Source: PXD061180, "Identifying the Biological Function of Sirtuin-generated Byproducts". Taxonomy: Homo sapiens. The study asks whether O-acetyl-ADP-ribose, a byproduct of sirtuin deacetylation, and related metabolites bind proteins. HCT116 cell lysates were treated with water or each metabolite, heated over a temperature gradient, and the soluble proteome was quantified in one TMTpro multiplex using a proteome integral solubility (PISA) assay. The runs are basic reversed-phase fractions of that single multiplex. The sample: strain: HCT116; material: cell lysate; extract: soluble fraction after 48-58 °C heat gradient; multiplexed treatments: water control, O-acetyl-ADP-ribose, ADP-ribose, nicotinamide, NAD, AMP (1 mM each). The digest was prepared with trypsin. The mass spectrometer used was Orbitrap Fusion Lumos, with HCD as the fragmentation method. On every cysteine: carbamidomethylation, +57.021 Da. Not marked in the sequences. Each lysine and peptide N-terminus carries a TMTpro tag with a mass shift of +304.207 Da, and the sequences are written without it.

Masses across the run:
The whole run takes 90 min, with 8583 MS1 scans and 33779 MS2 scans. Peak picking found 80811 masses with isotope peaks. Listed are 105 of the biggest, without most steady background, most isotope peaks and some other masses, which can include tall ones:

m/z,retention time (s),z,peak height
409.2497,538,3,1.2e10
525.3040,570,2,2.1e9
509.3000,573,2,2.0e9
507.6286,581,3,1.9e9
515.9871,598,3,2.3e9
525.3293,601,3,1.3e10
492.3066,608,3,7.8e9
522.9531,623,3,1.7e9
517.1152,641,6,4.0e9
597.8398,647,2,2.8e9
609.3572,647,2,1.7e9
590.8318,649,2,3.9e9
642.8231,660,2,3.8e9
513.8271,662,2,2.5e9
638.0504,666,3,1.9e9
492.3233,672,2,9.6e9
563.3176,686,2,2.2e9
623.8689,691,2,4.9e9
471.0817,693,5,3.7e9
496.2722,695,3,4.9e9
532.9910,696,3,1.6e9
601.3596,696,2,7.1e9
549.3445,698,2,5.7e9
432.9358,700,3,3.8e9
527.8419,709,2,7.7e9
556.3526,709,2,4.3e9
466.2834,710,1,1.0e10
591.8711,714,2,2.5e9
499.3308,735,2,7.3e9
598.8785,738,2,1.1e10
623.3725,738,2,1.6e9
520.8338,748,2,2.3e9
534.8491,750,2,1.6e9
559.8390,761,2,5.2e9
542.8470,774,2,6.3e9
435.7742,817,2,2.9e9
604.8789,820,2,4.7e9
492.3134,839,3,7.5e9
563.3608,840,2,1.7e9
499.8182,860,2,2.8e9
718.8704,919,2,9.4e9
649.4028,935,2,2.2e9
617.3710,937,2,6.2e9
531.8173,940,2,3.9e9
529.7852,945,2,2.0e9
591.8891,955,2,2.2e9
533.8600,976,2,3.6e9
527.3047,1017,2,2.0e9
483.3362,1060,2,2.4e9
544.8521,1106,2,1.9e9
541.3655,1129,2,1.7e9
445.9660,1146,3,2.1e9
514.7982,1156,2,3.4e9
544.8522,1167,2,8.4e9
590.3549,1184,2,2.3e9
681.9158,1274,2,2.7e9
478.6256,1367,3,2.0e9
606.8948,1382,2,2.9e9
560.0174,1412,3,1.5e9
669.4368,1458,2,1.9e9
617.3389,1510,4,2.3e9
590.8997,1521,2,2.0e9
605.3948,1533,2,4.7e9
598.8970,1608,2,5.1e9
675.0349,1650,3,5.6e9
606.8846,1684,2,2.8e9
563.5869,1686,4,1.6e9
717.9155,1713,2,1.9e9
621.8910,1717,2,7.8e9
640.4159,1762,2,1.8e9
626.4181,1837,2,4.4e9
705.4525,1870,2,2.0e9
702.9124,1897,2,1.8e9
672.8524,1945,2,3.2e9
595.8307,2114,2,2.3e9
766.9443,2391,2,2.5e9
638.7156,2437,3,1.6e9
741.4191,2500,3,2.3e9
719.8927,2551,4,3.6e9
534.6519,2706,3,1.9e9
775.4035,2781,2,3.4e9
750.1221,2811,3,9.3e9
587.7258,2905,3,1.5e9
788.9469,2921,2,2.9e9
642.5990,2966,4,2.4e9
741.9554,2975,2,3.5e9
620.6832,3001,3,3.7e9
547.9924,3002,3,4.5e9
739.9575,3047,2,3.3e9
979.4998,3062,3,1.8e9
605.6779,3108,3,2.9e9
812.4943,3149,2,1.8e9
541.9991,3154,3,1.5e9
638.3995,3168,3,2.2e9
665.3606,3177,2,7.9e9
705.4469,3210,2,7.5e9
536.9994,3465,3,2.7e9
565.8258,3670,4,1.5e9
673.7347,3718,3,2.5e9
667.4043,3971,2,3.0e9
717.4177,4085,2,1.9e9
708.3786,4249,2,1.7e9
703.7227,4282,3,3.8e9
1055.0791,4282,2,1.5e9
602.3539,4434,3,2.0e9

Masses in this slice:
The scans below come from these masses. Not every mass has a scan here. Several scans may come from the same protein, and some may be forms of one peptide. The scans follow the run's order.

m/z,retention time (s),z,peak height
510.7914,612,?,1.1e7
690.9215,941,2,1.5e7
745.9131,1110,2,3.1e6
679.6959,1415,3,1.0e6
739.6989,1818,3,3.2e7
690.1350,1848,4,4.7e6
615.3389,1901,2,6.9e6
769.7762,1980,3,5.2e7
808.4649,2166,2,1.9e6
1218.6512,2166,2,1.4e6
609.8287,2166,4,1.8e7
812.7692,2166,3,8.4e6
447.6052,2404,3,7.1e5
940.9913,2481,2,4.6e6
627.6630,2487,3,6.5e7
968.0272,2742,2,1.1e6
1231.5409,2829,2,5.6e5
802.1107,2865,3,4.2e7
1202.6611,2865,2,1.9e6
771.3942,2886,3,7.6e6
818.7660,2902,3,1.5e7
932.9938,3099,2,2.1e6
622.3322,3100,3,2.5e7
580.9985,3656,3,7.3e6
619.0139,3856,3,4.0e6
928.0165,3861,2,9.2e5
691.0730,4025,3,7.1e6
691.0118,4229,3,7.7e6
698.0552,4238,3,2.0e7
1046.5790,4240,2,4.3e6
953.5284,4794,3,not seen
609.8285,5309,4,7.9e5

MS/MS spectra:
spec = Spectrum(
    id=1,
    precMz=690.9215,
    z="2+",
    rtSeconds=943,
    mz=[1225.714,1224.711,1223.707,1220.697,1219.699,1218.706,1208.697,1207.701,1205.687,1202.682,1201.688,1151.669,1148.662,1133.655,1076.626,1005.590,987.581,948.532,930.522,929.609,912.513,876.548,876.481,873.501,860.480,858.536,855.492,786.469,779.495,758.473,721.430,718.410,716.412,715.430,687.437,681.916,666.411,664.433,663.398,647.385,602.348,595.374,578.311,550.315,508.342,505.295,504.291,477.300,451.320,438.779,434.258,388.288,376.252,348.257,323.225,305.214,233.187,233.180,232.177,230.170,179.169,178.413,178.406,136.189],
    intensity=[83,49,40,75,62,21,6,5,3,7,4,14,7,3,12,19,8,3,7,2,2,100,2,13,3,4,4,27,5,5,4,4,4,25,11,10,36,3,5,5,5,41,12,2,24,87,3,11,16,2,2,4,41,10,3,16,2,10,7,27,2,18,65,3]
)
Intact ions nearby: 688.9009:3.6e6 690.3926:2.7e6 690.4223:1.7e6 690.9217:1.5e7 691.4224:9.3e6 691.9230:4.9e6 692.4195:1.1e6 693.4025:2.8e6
What it could be: {"AEPLASGK": "99%"}
Source protein: G protein-regulated inducer of neurite outgrowth 1 (GPRIN1, Q7Z2K8)
Labelled peaks: 451.320 -> y(1), 508.342 -> y(2), 595.374 -> y(3), 666.411 -> y(4), 779.495 -> y(5), 876.548 -> y(6), 438.779 -> y(6)^2, 1005.590 -> y(7), 376.252 -> b(1), 505.295 -> b(2), 602.348 -> b(3), 715.430 -> b(4), 786.469 -> b(5), 873.501 -> b(6), 930.522 -> b(7), 858.536 -> y(6)-H2O, 987.581 -> y(7)-H2O, 855.492 -> b(6)-H2O, 912.513 -> b(7)-H2O, 348.257 -> a(1), 477.300 -> a(2), 687.437 -> a(4), 758.473 -> a(5), 681.916 -> precursor-H2O^2, 305.214 -> tag ion

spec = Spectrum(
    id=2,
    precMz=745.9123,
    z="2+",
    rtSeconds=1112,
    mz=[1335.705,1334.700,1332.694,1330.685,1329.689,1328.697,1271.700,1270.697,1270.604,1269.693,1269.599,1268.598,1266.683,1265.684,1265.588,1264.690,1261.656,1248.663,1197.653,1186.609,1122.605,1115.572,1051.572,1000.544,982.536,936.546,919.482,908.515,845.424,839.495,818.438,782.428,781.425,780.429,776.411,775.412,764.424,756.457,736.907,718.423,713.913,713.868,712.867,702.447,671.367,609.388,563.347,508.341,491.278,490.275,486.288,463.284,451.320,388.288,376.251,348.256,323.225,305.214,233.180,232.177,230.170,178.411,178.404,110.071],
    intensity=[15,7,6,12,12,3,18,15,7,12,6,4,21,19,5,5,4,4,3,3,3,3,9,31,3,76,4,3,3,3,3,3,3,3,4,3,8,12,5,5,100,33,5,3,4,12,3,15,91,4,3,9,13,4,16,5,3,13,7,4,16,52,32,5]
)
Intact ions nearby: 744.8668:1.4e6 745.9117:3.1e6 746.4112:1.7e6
What it could be: {"ADPM[Oxidation]FTGK": "99%"}
Source protein: G protein-regulated inducer of neurite outgrowth 1 (GPRIN1, Q7Z2K8)
Labelled peaks: 451.320 -> y(1), 508.341 -> y(2), 609.388 -> y(3), 756.457 -> y(4), 1000.544 -> y(6), 1115.572 -> y(7), 376.251 -> b(1), 491.278 -> b(2), 839.495 -> y(5)-CH4SO, 936.546 -> y(6)-CH4SO, 982.536 -> y(6)-H2O, 1051.572 -> y(7)-CH4SO, 671.367 -> b(4)-CH4SO, 818.438 -> b(5)-CH4SO, 919.482 -> b(6)-CH4SO, 348.256 -> a(1), 463.284 -> a(2), 713.913 -> precursor-CH4SO^2, 736.907 -> precursor-H2O^2, 305.214 -> tag ion

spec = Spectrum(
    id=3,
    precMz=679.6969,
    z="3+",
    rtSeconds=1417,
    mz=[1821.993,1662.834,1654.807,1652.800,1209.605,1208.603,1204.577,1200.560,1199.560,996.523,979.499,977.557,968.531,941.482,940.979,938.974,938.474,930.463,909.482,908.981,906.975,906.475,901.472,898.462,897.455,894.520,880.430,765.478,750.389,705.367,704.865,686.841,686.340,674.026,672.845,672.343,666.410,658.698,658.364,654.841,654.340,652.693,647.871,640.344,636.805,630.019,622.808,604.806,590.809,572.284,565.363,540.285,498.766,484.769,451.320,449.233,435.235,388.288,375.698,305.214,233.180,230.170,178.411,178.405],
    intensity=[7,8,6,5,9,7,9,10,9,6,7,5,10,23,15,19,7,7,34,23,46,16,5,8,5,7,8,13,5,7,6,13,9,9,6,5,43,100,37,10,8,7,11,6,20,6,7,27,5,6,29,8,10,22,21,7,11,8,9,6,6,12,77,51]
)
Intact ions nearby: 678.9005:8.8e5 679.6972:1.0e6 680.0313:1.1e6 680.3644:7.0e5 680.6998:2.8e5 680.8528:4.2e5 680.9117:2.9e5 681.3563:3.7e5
What it could be: {"RCEFVM[Oxidation]EVTNK": "99%"}
Source protein: UTP--glucose-1-phosphate uridylyltransferase (UGP2, Q16851)
Labelled peaks: 451.320 -> y(1), 565.363 -> y(2), 666.410 -> y(3), 765.478 -> y(4), 894.520 -> y(5), 750.389 -> b(3), 375.698 -> b(3)^2, 897.455 -> b(4), 449.233 -> b(4)^2, 996.523 -> b(5), 498.766 -> b(5)^2, 572.284 -> b(6)^2, 636.805 -> b(7)^2, 686.340 -> b(8)^2, 977.557 -> y(6)-CH4SO, 880.430 -> b(4)-NH3, 979.499 -> b(5)-NH3, 1208.603 -> b(7)-CH4SO, 968.531 -> a(5), 658.364 -> precursor-CH4SO^3, 674.026 -> precursor-NH3^3, 305.214 -> tag ion, 686.841 -> b(8)^2 isotope, 1209.605 -> b(7)-CH4SO isotope

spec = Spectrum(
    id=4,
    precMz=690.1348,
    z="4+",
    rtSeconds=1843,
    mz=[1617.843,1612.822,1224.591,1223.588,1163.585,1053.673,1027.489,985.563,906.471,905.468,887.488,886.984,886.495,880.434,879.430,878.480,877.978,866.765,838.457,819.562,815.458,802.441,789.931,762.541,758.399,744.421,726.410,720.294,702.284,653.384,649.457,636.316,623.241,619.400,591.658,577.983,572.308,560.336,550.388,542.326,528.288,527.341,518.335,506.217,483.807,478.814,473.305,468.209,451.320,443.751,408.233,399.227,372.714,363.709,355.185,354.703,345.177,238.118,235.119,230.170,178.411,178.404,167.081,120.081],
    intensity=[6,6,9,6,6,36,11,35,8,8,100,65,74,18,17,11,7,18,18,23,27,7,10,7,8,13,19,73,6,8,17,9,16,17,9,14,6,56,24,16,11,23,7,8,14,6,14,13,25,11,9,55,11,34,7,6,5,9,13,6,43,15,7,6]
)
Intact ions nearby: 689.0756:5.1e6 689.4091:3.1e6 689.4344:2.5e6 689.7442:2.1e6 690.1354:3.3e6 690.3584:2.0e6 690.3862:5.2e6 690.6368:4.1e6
What it could be: {"PASPSAAVPPGTDHDPHGLVVK": "99%"}
Source protein: Rho GTPase-activating protein 29 (ARHGAP29, Q52LW3)
Labelled peaks: 451.320 -> y(1), 550.388 -> y(2), 649.457 -> y(3), 762.541 -> y(4), 819.562 -> y(5), 478.814 -> y(6)^2, 1053.673 -> y(7), 527.341 -> y(7)^2, 653.384 -> y(9)^2, 789.931 -> y(12)^2, 838.457 -> y(13)^2, 886.984 -> y(14)^2, 591.658 -> y(14)^3, 473.305 -> b(2), 560.336 -> b(3), 744.421 -> b(5), 815.458 -> b(6), 886.495 -> b(7), 985.563 -> b(8), 877.978 -> y(14)-H2O^2, 542.326 -> b(3)-H2O, 726.410 -> b(5)-H2O, 235.119 -> internal PH, 468.209 -> internal PPGTD, 623.241 -> internal PGTDHD, 878.480 -> y(14)-H2O^2 isotope, 887.488 -> y(14)^2 isotope

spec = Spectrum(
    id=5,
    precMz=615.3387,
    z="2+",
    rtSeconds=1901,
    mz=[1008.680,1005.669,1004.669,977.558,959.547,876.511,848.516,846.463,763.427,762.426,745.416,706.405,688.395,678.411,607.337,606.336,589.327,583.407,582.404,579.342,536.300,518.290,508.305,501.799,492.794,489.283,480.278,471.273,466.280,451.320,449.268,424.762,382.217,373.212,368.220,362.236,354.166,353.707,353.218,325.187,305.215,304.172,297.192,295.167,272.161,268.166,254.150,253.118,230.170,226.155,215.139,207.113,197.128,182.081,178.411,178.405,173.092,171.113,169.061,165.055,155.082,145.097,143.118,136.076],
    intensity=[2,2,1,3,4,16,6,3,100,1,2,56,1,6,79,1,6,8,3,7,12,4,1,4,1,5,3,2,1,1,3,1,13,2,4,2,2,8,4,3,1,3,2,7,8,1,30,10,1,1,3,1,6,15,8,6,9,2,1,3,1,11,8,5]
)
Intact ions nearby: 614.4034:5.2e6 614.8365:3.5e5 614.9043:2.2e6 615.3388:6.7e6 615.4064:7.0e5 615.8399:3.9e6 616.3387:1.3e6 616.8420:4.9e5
What it could be: {"GSSAVGLTAY": "99%"}
Source protein: DNA replication licensing factor MCM4 (MCM4, P33991)
Labelled peaks: 182.081 -> y(1), 253.118 -> y(2), 354.166 -> y(3), 362.236 -> b(1), 449.268 -> b(2), 536.300 -> b(3), 607.337 -> b(4), 706.405 -> b(5), 763.427 -> b(6), 876.511 -> b(7), 977.558 -> b(8), 518.290 -> b(3)-H2O, 589.327 -> b(4)-H2O, 688.395 -> b(5)-H2O, 745.416 -> b(6)-H2O, 959.547 -> b(8)-H2O, 508.305 -> a(3), 579.342 -> a(4), 678.411 -> a(5), 848.516 -> a(7), 606.336 -> precursor-H2O^2, 143.118 -> internal AV-CO, 145.097 -> internal TA-CO, 155.082 -> internal TA-H2O, 171.113 -> internal AV, 173.092 -> internal TA, 197.128 -> internal LT-H2O, 215.139 -> internal LT, 254.150 -> internal GLT-H2O, 272.161 -> internal GLT, 136.076 -> imm(Y), 305.215 -> tag ion

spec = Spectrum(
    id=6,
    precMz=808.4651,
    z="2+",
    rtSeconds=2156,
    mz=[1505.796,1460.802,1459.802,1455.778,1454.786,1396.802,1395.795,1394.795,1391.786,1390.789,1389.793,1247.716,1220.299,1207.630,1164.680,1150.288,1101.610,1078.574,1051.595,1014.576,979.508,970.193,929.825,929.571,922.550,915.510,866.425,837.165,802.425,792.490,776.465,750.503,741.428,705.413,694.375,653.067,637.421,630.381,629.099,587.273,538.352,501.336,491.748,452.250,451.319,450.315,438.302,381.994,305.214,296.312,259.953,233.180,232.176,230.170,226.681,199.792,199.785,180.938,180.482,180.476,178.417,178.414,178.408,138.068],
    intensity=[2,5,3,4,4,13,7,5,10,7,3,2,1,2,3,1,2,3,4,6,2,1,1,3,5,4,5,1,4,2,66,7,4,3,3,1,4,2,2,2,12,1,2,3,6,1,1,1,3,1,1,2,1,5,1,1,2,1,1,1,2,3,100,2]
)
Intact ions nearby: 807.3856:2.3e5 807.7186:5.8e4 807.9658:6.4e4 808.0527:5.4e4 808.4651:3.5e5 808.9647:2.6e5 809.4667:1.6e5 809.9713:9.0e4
What it could be: {"M[Oxidation]LEGDLVSK": "99%"}
Source protein: Tudor domain-containing protein 7 (TDRD7, Q8NHU6)
Labelled peaks: 451.319 -> y(1), 538.352 -> y(2), 637.421 -> y(3), 750.503 -> y(4), 922.550 -> y(6), 1051.595 -> y(7), 1164.680 -> y(8), 452.250 -> b(1), 694.375 -> b(3), 866.425 -> b(5), 979.508 -> b(6), 1078.574 -> b(7), 501.336 -> b(2)-CH4SO, 630.381 -> b(3)-CH4SO, 802.425 -> b(5)-CH4SO, 915.510 -> b(6)-CH4SO, 1014.576 -> b(7)-CH4SO, 1101.610 -> b(8)-CH4SO, 776.465 -> precursor-CH4SO^2, 305.214 -> tag ion

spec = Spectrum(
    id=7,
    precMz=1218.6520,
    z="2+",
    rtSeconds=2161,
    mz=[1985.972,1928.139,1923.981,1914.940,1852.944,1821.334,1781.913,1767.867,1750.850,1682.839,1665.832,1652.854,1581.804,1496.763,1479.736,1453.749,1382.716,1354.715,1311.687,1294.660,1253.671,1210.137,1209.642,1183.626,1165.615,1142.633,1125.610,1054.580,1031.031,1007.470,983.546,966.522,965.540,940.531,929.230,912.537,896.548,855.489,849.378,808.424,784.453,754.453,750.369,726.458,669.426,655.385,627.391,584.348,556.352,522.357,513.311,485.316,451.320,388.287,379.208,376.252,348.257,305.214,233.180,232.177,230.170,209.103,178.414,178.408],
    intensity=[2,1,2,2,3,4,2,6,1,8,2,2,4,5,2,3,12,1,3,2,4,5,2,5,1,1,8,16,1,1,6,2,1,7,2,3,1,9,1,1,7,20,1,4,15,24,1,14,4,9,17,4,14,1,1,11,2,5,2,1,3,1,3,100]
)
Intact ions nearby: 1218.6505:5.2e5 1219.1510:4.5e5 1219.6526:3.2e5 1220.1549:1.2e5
What it could be: {"AHAAVWNAQEAQADFAK": "99%"}
Source protein: AH receptor-interacting protein (AIP, O00170)
Labelled peaks: 451.320 -> y(1), 522.357 -> y(2), 669.426 -> y(3), 784.453 -> y(4), 855.489 -> y(5), 983.546 -> y(6), 1183.626 -> y(8), 1311.687 -> y(9), 1496.763 -> y(11), 1682.839 -> y(12), 1781.913 -> y(13), 1852.944 -> y(14), 1923.981 -> y(15), 1031.031 -> y(16)^2, 376.252 -> b(1), 513.311 -> b(2), 584.348 -> b(3), 655.385 -> b(4), 754.453 -> b(5), 940.531 -> b(6), 1054.580 -> b(7), 1125.610 -> b(8), 1253.671 -> b(9), 1382.716 -> b(10), 1453.749 -> b(11), 1581.804 -> b(12), 1652.854 -> b(13), 1767.867 -> b(14), 1914.940 -> b(15), 1985.972 -> b(16), 965.540 -> y(6)-H2O, 966.522 -> y(6)-NH3, 1165.615 -> y(8)-H2O, 1294.660 -> y(9)-NH3, 1479.736 -> y(11)-NH3, 1665.832 -> y(12)-NH3, 1750.850 -> b(14)-NH3, 348.257 -> a(1), 485.316 -> a(2), 556.352 -> a(3), 627.391 -> a(4), 726.458 -> a(5), 912.537 -> a(6), 1354.715 -> a(10), 1209.642 -> precursor-H2O^2, 1210.137 -> precursor-NH3^2, 209.103 -> internal HA, 379.208 -> internal HAAV, 305.214 -> tag ion

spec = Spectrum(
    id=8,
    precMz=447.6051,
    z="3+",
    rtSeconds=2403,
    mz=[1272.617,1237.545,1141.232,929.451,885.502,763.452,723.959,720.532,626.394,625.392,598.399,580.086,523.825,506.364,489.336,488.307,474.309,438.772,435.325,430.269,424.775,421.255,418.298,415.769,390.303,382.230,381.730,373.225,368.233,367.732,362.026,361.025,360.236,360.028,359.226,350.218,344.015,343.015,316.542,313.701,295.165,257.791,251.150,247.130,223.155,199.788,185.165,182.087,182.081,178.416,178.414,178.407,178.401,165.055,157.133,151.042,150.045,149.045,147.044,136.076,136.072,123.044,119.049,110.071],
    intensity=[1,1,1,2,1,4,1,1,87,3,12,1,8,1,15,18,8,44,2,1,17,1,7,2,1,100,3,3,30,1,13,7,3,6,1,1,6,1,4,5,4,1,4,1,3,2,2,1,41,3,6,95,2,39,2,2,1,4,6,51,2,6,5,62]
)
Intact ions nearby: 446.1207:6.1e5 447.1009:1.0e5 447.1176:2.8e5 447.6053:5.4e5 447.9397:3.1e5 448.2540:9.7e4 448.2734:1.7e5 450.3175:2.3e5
What it could be: {"LAHHLVALY": "99%"}
Source protein: DNA replication licensing factor MCM4 (MCM4, P33991)
Labelled peaks: 182.081 -> y(1), 295.165 -> y(2), 418.298 -> b(1), 489.336 -> b(2), 626.394 -> b(3), 313.701 -> b(3)^2, 763.452 -> b(4), 382.230 -> b(4)^2, 438.772 -> b(5)^2, 488.307 -> b(6)^2, 523.825 -> b(7)^2, 373.225 -> b(4)-H2O^2, 390.303 -> a(1), 598.399 -> a(3), 223.155 -> internal HL-CO, 251.150 -> internal HL, 350.218 -> internal HLV, 421.255 -> internal HLVA, 110.071 -> imm(H), 136.076 -> imm(Y)

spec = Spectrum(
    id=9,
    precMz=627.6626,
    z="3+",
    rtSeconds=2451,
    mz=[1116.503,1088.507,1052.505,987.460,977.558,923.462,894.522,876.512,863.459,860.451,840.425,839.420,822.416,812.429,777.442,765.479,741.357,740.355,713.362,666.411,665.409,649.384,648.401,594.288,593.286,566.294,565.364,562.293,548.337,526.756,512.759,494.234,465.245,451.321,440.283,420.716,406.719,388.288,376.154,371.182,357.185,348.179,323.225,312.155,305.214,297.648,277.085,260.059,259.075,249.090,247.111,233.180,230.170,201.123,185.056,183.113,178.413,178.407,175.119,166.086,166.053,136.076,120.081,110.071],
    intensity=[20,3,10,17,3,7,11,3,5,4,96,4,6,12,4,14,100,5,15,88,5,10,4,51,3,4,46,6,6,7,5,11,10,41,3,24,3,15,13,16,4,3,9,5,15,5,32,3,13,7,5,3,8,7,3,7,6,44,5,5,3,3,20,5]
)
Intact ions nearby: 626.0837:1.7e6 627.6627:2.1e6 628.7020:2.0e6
Relative to scan 3, this peptide measures about 156.10 Da lighter. The peaks in common include that scan's y(1), y(2), y(3), y(4) and y(5). Shifted by that mass: that scan's b(3) to 594.288 (b(2) here), b(4) to 741.357 (b(3) here), b(5) to 840.425 (b(4) here).
What it could be: {"CEFVM[Oxidation]EVTNK": "99%"}
Source protein: UTP--glucose-1-phosphate uridylyltransferase (UGP2, Q16851)
Labelled peaks: 451.321 -> y(1), 565.364 -> y(2), 666.411 -> y(3), 765.479 -> y(4), 894.522 -> y(5), 465.245 -> b(1), 594.288 -> b(2), 741.357 -> b(3), 840.425 -> b(4), 987.460 -> b(5), 1116.503 -> b(6), 548.337 -> y(2)-NH3, 648.401 -> y(3)-H2O, 649.384 -> y(3)-NH3, 876.512 -> y(5)-H2O, 977.558 -> y(6)-CH4SO, 822.416 -> b(4)-H2O, 923.462 -> b(5)-CH4SO, 1052.505 -> b(6)-CH4SO, 566.294 -> a(2), 713.362 -> a(3), 812.429 -> a(4), 1088.507 -> a(6), 183.113 -> internal VT-H2O, 201.123 -> internal VT, 247.111 -> internal VM[Oxidation], 249.090 -> internal M[Oxidation]E-CO, 259.075 -> internal M[Oxidation]E-H2O, 277.085 -> internal M[Oxidation]E, 376.154 -> internal VM[Oxidation]E, 120.081 -> imm(F), 305.214 -> tag ion

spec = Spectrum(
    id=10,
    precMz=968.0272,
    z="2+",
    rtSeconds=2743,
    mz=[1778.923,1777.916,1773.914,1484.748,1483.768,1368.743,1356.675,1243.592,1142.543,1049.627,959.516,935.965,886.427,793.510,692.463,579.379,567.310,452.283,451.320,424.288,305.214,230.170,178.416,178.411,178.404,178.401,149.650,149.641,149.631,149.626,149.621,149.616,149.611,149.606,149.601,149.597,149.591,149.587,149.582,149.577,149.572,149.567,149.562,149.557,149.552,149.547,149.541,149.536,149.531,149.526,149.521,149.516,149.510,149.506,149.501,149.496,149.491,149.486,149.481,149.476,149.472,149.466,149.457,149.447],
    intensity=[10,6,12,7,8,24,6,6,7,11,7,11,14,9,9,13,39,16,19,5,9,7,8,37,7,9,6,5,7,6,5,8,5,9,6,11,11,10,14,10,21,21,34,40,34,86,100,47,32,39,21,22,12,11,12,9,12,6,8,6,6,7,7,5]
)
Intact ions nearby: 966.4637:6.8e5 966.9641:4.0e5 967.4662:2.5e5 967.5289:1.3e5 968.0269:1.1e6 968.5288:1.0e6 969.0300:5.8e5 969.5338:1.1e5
What it could be: {"FN[Deamidated]GFDQQTLQK": "99%"}
Source protein: Rho GTPase-activating protein 29 (ARHGAP29, Q52LW3)
Labelled peaks: 451.320 -> y(1), 579.379 -> y(2), 692.463 -> y(3), 793.510 -> y(4), 1049.627 -> y(6), 1368.743 -> y(9), 1483.768 -> y(10), 452.283 -> b(1), 567.310 -> b(2), 886.427 -> b(5), 1142.543 -> b(7), 1243.592 -> b(8), 1356.675 -> b(9), 424.288 -> a(1), 959.516 -> precursor-NH3^2, 305.214 -> tag ion

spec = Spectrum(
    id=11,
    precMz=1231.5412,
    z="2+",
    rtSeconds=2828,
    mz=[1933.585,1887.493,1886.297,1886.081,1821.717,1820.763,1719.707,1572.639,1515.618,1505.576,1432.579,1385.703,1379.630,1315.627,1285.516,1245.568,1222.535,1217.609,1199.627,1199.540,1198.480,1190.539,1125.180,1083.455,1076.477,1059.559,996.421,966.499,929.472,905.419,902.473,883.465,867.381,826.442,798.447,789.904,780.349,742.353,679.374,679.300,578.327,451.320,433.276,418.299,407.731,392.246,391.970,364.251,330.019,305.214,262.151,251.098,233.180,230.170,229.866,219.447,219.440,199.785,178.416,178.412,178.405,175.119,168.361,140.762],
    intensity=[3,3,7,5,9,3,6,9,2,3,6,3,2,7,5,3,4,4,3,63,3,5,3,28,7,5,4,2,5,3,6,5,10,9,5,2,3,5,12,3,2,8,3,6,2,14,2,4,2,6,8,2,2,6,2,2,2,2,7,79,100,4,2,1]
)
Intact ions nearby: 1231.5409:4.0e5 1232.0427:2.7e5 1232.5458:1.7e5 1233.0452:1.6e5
What it could be: {"SWTFGM[Oxidation]FSDSESTGGSSESR": "99%"}
Source protein: Rho GTPase-activating protein 29 (ARHGAP29, Q52LW3)
Labelled peaks: 175.119 -> y(1), 262.151 -> y(2), 679.300 -> y(7), 780.349 -> y(8), 867.381 -> y(9), 996.421 -> y(10), 1083.455 -> y(11), 1198.480 -> y(12), 1285.516 -> y(13), 1432.579 -> y(14), 392.246 -> b(1), 578.327 -> b(2), 679.374 -> b(3), 826.442 -> b(4), 883.465 -> b(5), 1379.630 -> b(9), 1515.618 -> y(15)-CH4SO, 1572.639 -> y(16)-CH4SO, 1719.707 -> y(17)-CH4SO, 1820.763 -> y(18)-CH4SO, 966.499 -> b(6)-CH4SO, 1315.627 -> b(9)-CH4SO, 364.251 -> a(1), 798.447 -> a(4), 1199.540 -> precursor-CH4SO^2, 1222.535 -> precursor-H2O^2, 305.214 -> tag ion

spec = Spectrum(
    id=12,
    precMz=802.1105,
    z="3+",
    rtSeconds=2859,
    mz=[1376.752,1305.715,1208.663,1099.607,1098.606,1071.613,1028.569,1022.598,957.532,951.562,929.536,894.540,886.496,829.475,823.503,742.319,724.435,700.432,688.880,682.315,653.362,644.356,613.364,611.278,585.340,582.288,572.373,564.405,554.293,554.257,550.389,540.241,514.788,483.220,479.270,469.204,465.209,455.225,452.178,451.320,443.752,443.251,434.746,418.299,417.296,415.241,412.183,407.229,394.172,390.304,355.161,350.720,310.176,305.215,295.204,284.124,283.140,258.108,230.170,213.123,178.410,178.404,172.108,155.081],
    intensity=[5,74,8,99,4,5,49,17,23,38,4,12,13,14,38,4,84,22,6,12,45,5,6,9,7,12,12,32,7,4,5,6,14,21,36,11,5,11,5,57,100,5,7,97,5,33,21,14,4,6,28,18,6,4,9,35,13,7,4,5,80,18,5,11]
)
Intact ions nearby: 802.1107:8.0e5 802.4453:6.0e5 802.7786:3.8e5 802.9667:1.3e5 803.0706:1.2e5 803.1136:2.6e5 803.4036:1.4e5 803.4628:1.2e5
What it could be: {"LPGQEGAAAPGEAGAVCLK": "99%"}
Source protein: G protein-regulated inducer of neurite outgrowth 1 (GPRIN1, Q7Z2K8)
Labelled peaks: 451.320 -> y(1), 564.405 -> y(2), 724.435 -> y(3), 823.503 -> y(4), 894.540 -> y(5), 951.562 -> y(6), 1022.598 -> y(7), 1208.663 -> y(9), 1305.715 -> y(10), 653.362 -> y(10)^2, 1376.752 -> y(11), 688.880 -> y(11)^2, 418.299 -> b(1), 572.373 -> b(3), 700.432 -> b(4), 829.475 -> b(5), 886.496 -> b(6), 957.532 -> b(7), 1028.569 -> b(8), 1099.607 -> b(9), 644.356 -> y(10)-H2O^2, 390.304 -> a(1), 929.536 -> a(7), 1071.613 -> a(9), 155.081 -> internal PG, 258.108 -> internal QE, 283.140 -> internal PGQ, 284.124 -> internal PGE, 355.161 -> internal APGE, 412.183 -> internal PGQE, 469.204 -> internal PGQEG, 483.220 -> internal PGEAGA, 540.241 -> internal PGQEGA, 305.215 -> tag ion

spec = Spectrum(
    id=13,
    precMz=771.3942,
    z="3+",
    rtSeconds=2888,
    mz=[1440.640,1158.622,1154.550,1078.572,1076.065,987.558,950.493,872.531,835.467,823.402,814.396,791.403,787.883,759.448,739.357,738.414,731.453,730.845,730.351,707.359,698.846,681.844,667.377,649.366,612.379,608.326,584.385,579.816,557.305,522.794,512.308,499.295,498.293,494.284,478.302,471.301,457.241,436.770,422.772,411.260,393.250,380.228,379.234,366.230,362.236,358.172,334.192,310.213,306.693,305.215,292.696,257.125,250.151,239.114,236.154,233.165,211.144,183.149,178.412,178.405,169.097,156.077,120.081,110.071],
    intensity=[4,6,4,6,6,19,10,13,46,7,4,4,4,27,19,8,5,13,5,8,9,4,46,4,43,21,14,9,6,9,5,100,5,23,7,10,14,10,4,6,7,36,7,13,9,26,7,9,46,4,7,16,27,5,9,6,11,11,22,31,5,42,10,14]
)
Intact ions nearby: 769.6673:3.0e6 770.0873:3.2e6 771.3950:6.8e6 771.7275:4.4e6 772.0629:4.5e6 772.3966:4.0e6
What it could be: {"GHIFLDGNGM[Oxidation]DPAPLVTTH": "99%"}
Source protein: Integrator complex assembly factor WDR73 (WDR73, Q6P4I2)
Labelled peaks: 156.077 -> y(1), 257.125 -> y(2), 358.172 -> y(3), 457.241 -> y(4), 667.377 -> y(6), 334.192 -> y(6)^2, 738.414 -> y(7), 835.467 -> y(8), 950.493 -> y(9), 1154.550 -> y(11), 1440.640 -> y(14), 362.236 -> b(1), 499.295 -> b(2), 250.151 -> b(2)^2, 612.379 -> b(3), 306.693 -> b(3)^2, 759.448 -> b(4), 380.228 -> b(4)^2, 872.531 -> b(5), 436.770 -> b(5)^2, 987.558 -> b(6), 494.284 -> b(6)^2, 522.794 -> b(7)^2, 1158.622 -> b(8), 579.816 -> b(8)^2, 608.326 -> b(9)^2, 681.844 -> b(10)^2, 739.357 -> b(11)^2, 787.883 -> b(12)^2, 823.402 -> b(13)^2, 239.114 -> y(2)-H2O, 649.366 -> y(6)-H2O, 730.351 -> b(11)-H2O^2, 730.845 -> b(11)-NH3^2, 814.396 -> b(13)-H2O^2, 471.301 -> a(2), 584.385 -> a(3), 731.453 -> a(4), 169.097 -> internal PA, 183.149 -> internal PL-CO, 211.144 -> internal PL, 310.213 -> internal PLV, 379.234 -> internal PAPL, 411.260 -> internal PLVT, 478.302 -> internal PAPLV, 512.308 -> internal PLVTT, 110.071 -> imm(H), 120.081 -> imm(F), 305.215 -> tag ion

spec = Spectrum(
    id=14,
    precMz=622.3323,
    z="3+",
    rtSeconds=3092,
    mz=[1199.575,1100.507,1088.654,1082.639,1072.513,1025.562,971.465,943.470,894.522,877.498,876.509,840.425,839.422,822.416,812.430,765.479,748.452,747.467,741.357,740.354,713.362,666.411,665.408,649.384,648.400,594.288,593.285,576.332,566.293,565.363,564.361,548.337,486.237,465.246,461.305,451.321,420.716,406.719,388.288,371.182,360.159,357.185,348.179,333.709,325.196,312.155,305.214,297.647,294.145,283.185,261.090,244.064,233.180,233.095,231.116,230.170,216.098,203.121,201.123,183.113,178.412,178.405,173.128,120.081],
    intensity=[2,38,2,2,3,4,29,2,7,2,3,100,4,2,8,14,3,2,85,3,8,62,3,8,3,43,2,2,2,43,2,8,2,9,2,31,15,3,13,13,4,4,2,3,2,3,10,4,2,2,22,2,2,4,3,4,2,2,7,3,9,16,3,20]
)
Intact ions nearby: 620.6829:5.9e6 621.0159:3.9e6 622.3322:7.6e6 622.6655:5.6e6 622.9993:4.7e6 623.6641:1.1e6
Compared with scan 9, the neutral mass is about 15.99 Da lighter. Shared peaks include that scan's b(2), b(3), b(4), y(1), y(2), y(3), y(4) and y(5). Moved by the same mass: that scan's b(5) to 971.465, b(6) to 1100.507.
What it could be: {"CEFVMEVTNK": "99%"}
Source protein: UTP--glucose-1-phosphate uridylyltransferase (UGP2, Q16851)
Labelled peaks: 451.321 -> y(1), 565.363 -> y(2), 283.185 -> y(2)^2, 666.411 -> y(3), 333.709 -> y(3)^2, 765.479 -> y(4), 894.522 -> y(5), 1025.562 -> y(6), 465.246 -> b(1), 594.288 -> b(2), 741.357 -> b(3), 840.425 -> b(4), 971.465 -> b(5), 1100.507 -> b(6), 1199.575 -> b(7), 548.337 -> y(2)-NH3, 648.400 -> y(3)-H2O, 649.384 -> y(3)-NH3, 325.196 -> y(3)-NH3^2, 747.467 -> y(4)-H2O, 748.452 -> y(4)-NH3, 876.509 -> y(5)-H2O, 877.498 -> y(5)-NH3, 822.416 -> b(4)-H2O, 566.293 -> a(2), 713.362 -> a(3), 812.430 -> a(4), 943.470 -> a(5), 1072.513 -> a(6), 173.128 -> internal VT-CO, 183.113 -> internal VT-H2O, 201.123 -> internal VT, 203.121 -> internal VM-CO, 216.098 -> internal TN, 231.116 -> internal VM, 233.095 -> internal ME-CO, 261.090 -> internal ME, 360.159 -> internal VME, 120.081 -> imm(F), 305.214 -> tag ion

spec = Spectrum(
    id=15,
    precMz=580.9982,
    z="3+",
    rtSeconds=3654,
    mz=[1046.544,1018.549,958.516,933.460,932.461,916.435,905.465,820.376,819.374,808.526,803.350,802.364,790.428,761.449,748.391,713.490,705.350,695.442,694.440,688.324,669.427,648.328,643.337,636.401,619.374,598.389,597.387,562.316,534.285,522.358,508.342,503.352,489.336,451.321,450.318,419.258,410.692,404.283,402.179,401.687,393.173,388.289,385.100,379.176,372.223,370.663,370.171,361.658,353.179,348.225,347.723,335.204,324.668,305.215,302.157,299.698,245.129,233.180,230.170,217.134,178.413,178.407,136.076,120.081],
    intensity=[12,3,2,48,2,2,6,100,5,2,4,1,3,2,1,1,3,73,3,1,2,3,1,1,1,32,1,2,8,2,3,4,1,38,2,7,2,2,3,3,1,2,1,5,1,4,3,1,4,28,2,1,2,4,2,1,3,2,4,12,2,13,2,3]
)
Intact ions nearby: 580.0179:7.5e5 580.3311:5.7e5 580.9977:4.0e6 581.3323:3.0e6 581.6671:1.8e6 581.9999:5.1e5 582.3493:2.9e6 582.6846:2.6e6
What it could be: {"NDNGDLLPFK": "99%"}
Source protein: 1-acyl-sn-glycerol-3-phosphate acyltransferase beta (AGPAT2, O15120)
Labelled peaks: 451.321 -> y(1), 598.389 -> y(2), 299.698 -> y(2)^2, 695.442 -> y(3), 348.225 -> y(3)^2, 808.526 -> y(4), 419.258 -> b(1), 534.285 -> b(2), 648.328 -> b(3), 705.350 -> b(4), 820.376 -> b(5), 933.460 -> b(6), 1046.544 -> b(7), 688.324 -> b(4)-NH3, 802.364 -> b(5)-H2O, 803.350 -> b(5)-NH3, 916.435 -> b(6)-NH3, 905.465 -> a(6), 1018.549 -> a(7), 217.134 -> internal PF-CO, 245.129 -> internal PF, 120.081 -> imm(F), 305.215 -> tag ion

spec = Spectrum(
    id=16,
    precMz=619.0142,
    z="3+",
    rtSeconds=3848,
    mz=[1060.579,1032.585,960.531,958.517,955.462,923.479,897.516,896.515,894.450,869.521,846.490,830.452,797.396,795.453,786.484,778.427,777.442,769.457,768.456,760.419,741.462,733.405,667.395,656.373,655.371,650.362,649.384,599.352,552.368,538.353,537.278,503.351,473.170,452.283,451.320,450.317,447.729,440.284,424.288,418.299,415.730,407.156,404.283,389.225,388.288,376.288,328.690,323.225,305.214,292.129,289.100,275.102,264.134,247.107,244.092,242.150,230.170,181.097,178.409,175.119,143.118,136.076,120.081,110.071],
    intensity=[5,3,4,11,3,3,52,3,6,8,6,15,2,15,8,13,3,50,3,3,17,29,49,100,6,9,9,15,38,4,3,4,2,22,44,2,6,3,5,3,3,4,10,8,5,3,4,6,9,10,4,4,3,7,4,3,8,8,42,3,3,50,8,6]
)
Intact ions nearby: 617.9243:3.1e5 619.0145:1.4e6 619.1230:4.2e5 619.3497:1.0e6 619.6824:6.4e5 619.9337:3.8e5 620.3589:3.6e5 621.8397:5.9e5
What it could be: {"FFGLQYQDTK": "99%"}
Source protein: Moesin (MSN, P26038)
Labelled peaks: 451.320 -> y(1), 552.368 -> y(2), 667.395 -> y(3), 795.453 -> y(4), 958.517 -> y(5), 452.283 -> b(1), 599.352 -> b(2), 656.373 -> b(3), 769.457 -> b(4), 897.516 -> b(5), 1060.579 -> b(6), 649.384 -> y(3)-H2O, 650.362 -> y(3)-NH3, 777.442 -> y(4)-H2O, 778.427 -> y(4)-NH3, 389.225 -> y(4)-H2O^2, 424.288 -> a(1), 741.462 -> a(4), 869.521 -> a(5), 1032.585 -> a(6), 242.150 -> internal LQ, 244.092 -> internal QD, 264.134 -> internal QY-CO, 292.129 -> internal QY, 407.156 -> internal YQD, 120.081 -> imm(F), 136.076 -> imm(Y), 305.214 -> tag ion

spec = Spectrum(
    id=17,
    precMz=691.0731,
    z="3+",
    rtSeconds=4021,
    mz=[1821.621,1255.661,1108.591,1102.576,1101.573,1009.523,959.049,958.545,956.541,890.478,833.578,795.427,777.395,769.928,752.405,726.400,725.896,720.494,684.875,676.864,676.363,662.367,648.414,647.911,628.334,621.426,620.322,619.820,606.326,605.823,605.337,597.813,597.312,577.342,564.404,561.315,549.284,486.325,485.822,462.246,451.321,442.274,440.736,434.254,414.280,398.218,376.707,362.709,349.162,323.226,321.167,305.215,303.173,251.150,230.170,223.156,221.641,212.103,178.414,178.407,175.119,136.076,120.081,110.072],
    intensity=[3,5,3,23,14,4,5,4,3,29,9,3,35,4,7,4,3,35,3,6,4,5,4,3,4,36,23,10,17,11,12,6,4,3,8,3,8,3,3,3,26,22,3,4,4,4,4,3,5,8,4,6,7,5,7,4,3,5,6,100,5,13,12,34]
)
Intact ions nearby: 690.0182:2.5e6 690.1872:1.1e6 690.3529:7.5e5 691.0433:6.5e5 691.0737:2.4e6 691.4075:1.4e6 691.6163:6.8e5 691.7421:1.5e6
What it could be: {"EDLDLPNHLVGLK": "99%"}
Source protein: DNA polymerase epsilon catalytic subunit A (POLE, Q07864)
Labelled peaks: 451.321 -> y(1), 564.404 -> y(2), 621.426 -> y(3), 720.494 -> y(4), 833.578 -> y(5), 485.822 -> y(6)^2, 647.911 -> y(9)^2, 434.254 -> b(1), 549.284 -> b(2), 662.367 -> b(3), 777.395 -> b(4), 890.478 -> b(5), 1101.573 -> b(7), 619.820 -> b(8)^2, 676.363 -> b(9)^2, 725.896 -> b(10)^2, 212.103 -> internal PN, 223.156 -> internal HL-CO, 251.150 -> internal HL, 349.162 -> internal PNH, 462.246 -> internal LPNH, 561.315 -> internal PNHLV, 110.072 -> imm(H), 305.215 -> tag ion, 486.325 -> y(6)^2 isotope, 648.414 -> y(9)^2 isotope, 726.400 -> b(10)^2 isotope

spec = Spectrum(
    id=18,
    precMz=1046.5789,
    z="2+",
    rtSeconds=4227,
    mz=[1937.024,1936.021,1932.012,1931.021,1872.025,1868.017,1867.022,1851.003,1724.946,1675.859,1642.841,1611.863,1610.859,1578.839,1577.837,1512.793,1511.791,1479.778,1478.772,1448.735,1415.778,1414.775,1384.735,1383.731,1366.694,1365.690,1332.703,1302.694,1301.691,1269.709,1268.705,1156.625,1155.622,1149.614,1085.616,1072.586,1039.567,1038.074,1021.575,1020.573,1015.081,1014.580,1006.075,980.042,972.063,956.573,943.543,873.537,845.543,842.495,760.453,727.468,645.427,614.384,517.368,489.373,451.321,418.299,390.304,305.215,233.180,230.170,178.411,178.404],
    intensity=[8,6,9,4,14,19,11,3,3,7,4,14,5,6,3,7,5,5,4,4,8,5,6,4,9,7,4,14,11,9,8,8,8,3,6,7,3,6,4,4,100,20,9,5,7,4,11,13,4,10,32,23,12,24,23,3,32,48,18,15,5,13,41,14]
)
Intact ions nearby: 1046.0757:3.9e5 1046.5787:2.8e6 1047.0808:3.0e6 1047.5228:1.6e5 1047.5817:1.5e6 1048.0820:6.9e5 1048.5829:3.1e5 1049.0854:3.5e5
What it could be: {"IVQDLM[Oxidation]ETDLYK": "99%"}
Source protein: Mitogen-activated protein kinase 1 (MAPK1, P28482) (or a close relative)
Labelled peaks: 451.321 -> y(1), 614.384 -> y(2), 727.468 -> y(3), 842.495 -> y(4), 943.543 -> y(5), 1072.586 -> y(6), 1332.703 -> y(8), 418.299 -> b(1), 517.368 -> b(2), 645.427 -> b(3), 760.453 -> b(4), 873.537 -> b(5), 1020.573 -> b(6), 1149.614 -> b(7), 1365.690 -> b(9), 1478.772 -> b(10), 1155.622 -> y(7)-CH4SO, 1268.705 -> y(8)-CH4SO, 1383.731 -> y(9)-CH4SO, 1511.791 -> y(10)-CH4SO, 1610.859 -> y(11)-CH4SO, 956.573 -> b(6)-CH4SO, 1085.616 -> b(7)-CH4SO, 1301.691 -> b(9)-CH4SO, 1414.775 -> b(10)-CH4SO, 1577.837 -> b(11)-CH4SO, 390.304 -> a(1), 489.373 -> a(2), 845.543 -> a(5), 1014.580 -> precursor-CH4SO^2, 1038.074 -> precursor-NH3^2, 305.215 -> tag ion, 1021.575 -> b(6) isotope, 1156.625 -> y(7)-CH4SO isotope, 1269.709 -> y(8)-CH4SO isotope, 1302.694 -> b(9)-CH4SO isotope, 1366.694 -> b(9) isotope, 1384.735 -> y(9)-CH4SO isotope, 1479.778 -> b(10) isotope, 1512.793 -> y(10)-CH4SO isotope

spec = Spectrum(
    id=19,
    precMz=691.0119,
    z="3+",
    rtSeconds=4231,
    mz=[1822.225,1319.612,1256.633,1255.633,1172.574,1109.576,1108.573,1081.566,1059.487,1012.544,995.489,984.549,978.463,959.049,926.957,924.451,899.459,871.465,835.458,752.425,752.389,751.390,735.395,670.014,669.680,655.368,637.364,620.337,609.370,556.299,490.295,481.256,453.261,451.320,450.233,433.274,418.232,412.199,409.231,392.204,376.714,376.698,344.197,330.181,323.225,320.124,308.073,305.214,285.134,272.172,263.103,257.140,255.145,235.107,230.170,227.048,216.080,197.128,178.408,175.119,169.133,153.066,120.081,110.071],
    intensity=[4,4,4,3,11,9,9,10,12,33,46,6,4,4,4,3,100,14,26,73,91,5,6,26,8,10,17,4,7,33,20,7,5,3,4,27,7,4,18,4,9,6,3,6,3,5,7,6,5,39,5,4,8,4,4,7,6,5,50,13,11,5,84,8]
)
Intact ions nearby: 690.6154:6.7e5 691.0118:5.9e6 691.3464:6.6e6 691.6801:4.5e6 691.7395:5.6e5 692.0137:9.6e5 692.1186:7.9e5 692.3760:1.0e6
What it could be: {"QGFDFLCM[Oxidation]PVFHPR": "99%"}
Source protein: Protein arginine N-methyltransferase 5 (PRMT5, O14744)
Labelled peaks: 175.119 -> y(1), 272.172 -> y(2), 409.231 -> y(3), 556.299 -> y(4), 655.368 -> y(5), 752.425 -> y(6), 376.714 -> y(6)^2, 450.233 -> y(7)^2, 1059.487 -> y(8), 433.274 -> b(1), 490.295 -> b(2), 637.364 -> b(3), 752.389 -> b(4), 899.459 -> b(5), 1012.544 -> b(6), 1172.574 -> b(7), 1319.612 -> b(8), 255.145 -> y(2)-NH3, 392.204 -> y(3)-NH3, 735.395 -> y(6)-NH3, 835.458 -> y(7)-CH4SO, 418.232 -> y(7)-CH4SO^2, 995.489 -> y(8)-CH4SO, 1108.573 -> y(9)-CH4SO, 620.337 -> b(3)-NH3, 609.370 -> a(3), 871.465 -> a(5), 984.549 -> a(6), 669.680 -> precursor-CH4SO^3, 169.133 -> internal PV-CO, 197.128 -> internal PV, 235.107 -> internal FD-CO, 257.140 -> internal FH-CO, 263.103 -> internal FD, 285.134 -> internal FH, 308.073 -> internal CM[Oxidation], 320.124 -> internal GFD, 344.197 -> internal PVF, 481.256 -> internal PVFH, 110.071 -> imm(H), 120.081 -> imm(F), 305.214 -> tag ion, 1109.576 -> y(9)-CH4SO isotope

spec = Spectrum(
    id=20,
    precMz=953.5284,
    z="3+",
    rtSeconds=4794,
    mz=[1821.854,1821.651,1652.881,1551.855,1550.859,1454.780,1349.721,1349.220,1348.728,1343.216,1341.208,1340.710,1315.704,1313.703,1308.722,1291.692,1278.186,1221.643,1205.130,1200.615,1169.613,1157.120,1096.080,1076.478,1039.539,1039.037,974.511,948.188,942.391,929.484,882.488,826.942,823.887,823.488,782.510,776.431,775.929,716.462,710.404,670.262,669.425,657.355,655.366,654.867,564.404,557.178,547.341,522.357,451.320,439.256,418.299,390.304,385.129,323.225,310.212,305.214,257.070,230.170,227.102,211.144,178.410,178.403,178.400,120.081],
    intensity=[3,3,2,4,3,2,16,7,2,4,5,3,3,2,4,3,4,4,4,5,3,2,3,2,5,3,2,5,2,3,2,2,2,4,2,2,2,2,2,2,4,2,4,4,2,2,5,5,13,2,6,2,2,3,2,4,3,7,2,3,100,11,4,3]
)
What it could be: {"LEYLSQNRPPPNAYELFAK": "99%"}
Source protein: Protein arginine N-methyltransferase 5 (PRMT5, O14744)
Labelled peaks: 451.320 -> y(1), 522.357 -> y(2), 669.425 -> y(3), 782.510 -> y(4), 1550.859 -> y(11), 775.929 -> y(11)^2, 418.299 -> b(1), 547.341 -> b(2), 710.404 -> b(3), 823.488 -> b(4), 1308.722 -> b(8), 654.867 -> b(8)^2, 974.511 -> b(14)^2, 1039.037 -> b(15)^2, 1291.692 -> b(8)-NH3, 390.304 -> a(1), 120.081 -> imm(F), 305.214 -> tag ion, 655.366 -> b(8)^2 isotope, 776.431 -> y(11)^2 isotope, 1039.539 -> b(15)^2 isotope, 1551.855 -> y(11) isotope

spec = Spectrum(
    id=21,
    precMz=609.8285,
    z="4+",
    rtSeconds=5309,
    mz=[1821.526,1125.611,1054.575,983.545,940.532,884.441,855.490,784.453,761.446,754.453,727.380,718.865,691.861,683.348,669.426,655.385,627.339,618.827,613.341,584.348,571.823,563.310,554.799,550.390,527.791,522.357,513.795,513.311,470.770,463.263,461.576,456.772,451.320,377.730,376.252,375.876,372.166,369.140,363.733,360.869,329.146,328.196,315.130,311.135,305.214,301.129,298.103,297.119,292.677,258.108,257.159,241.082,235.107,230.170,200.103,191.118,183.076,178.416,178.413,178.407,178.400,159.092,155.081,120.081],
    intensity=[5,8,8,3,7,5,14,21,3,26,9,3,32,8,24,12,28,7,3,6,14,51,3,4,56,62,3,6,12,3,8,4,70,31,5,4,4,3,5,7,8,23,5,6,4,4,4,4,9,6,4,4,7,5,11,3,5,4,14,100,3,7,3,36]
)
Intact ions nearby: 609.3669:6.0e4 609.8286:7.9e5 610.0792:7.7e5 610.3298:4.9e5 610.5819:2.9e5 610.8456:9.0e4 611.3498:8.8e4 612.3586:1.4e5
Same neutral mass as scan 7, at another charge, but 52 min later. Recurring here: scan 7's b(7), b(8), y(1), y(2), y(3), y(4), y(5) and y(6).
What it could be: {"AHAAVWNAQEAQADFAK": "99%"}
Source protein: AH receptor-interacting protein (AIP, O00170)
Labelled peaks: 451.320 -> y(1), 522.357 -> y(2), 669.426 -> y(3), 784.453 -> y(4), 855.490 -> y(5), 983.545 -> y(6), 376.252 -> b(1), 513.311 -> b(2), 257.159 -> b(2)^2, 584.348 -> b(3), 292.677 -> b(3)^2, 655.385 -> b(4), 328.196 -> b(4)^2, 754.453 -> b(5), 377.730 -> b(5)^2, 940.532 -> b(6), 470.770 -> b(6)^2, 1054.575 -> b(7), 527.791 -> b(7)^2, 1125.611 -> b(8), 563.310 -> b(8)^2, 627.339 -> b(9)^2, 691.861 -> b(10)^2, 727.380 -> b(11)^2, 884.441 -> b(14)^2, 554.799 -> b(8)-NH3^2, 618.827 -> b(9)-NH3^2, 683.348 -> b(10)-NH3^2, 718.865 -> b(11)-NH3^2, 200.103 -> internal AQ, 258.108 -> internal QE, 301.129 -> internal WN, 311.135 -> internal AQE-H2O, 315.130 -> internal QAD, 329.146 -> internal AQE, 372.166 -> internal WNA, 120.081 -> imm(F), 159.092 -> imm(W), 305.214 -> tag ion

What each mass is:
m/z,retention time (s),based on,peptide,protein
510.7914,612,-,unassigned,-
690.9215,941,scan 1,AEPLASGK,GPRIN1
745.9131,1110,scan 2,ADPM[Oxidation]FTGK,GPRIN1
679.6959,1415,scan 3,RCEFVM[Oxidation]EVTNK,UGP2
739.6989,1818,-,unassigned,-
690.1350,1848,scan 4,PASPSAAVPPGTDHDPHGLVVK,ARHGAP29
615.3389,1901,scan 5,GSSAVGLTAY,MCM4
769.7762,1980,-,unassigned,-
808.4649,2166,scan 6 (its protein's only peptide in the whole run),M[Oxidation]LEGDLVSK,TDRD7 (rests on one peptide)
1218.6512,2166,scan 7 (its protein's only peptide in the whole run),AHAAVWNAQEAQADFAK,AIP (rests on one peptide)
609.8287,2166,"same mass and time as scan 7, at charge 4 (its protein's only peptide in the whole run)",AHAAVWNAQEAQADFAK,AIP (rests on one peptide)
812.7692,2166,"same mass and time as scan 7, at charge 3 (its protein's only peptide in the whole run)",AHAAVWNAQEAQADFAK,AIP (rests on one peptide)
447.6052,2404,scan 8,LAHHLVALY,MCM4
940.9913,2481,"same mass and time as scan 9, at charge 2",CEFVM[Oxidation]EVTNK,UGP2
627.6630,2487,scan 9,CEFVM[Oxidation]EVTNK,UGP2
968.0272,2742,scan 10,FN[Deamidated]GFDQQTLQK,ARHGAP29
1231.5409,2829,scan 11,SWTFGM[Oxidation]FSDSESTGGSSESR,ARHGAP29
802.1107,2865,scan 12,LPGQEGAAAPGEAGAVCLK,GPRIN1
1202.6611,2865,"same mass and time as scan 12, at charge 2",LPGQEGAAAPGEAGAVCLK,GPRIN1
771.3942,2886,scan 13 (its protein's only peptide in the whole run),GHIFLDGNGM[Oxidation]DPAPLVTTH,WDR73 (rests on one peptide)
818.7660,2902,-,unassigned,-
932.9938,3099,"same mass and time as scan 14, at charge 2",CEFVMEVTNK,UGP2
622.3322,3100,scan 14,CEFVMEVTNK,UGP2
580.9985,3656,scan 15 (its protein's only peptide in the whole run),NDNGDLLPFK,AGPAT2 (rests on one peptide)
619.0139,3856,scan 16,FFGLQYQDTK,MSN
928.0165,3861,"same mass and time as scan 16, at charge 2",FFGLQYQDTK,MSN
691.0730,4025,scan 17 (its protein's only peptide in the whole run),EDLDLPNHLVGLK,POLE (rests on one peptide)
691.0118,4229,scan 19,QGFDFLCM[Oxidation]PVFHPR,PRMT5
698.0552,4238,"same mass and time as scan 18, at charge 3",IVQDLM[Oxidation]ETDLYK,MAPK1 (or a close relative)
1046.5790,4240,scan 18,IVQDLM[Oxidation]ETDLYK,MAPK1 (or a close relative)
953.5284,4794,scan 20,LEYLSQNRPPPNAYELFAK,PRMT5
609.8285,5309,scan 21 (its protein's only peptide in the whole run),AHAAVWNAQEAQADFAK,AIP (rests on one peptide)

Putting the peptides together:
- Scans 1, 2 and 12: 3 peptides of G protein-regulated inducer of neurite outgrowth 1 (GPRIN1, Q7Z2K8). These scans cover residues 177-184, 642-660 and 678-685 of its 1008 residues.
- Scans 3, 9 and 14: 2 peptides of UTP--glucose-1-phosphate uridylyltransferase (UGP2, Q16851). These scans cover residues 275-285 of its 508 residues.
- Scans 4, 10 and 11: 3 peptides of Rho GTPase-activating protein 29 (ARHGAP29, Q52LW3). These scans cover residues 532-551, 1069-1079 and 1183-1204 of its 1261 residues.
- Scans 5 and 8: 2 peptides of DNA replication licensing factor MCM4 (MCM4, P33991). These scans cover residues 537-546 and 662-670 of its 863 residues.
- Scans 19 and 20: 2 peptides of Protein arginine N-methyltransferase 5 (PRMT5, O14744). These scans cover residues 36-49 and 284-302 of its 637 residues.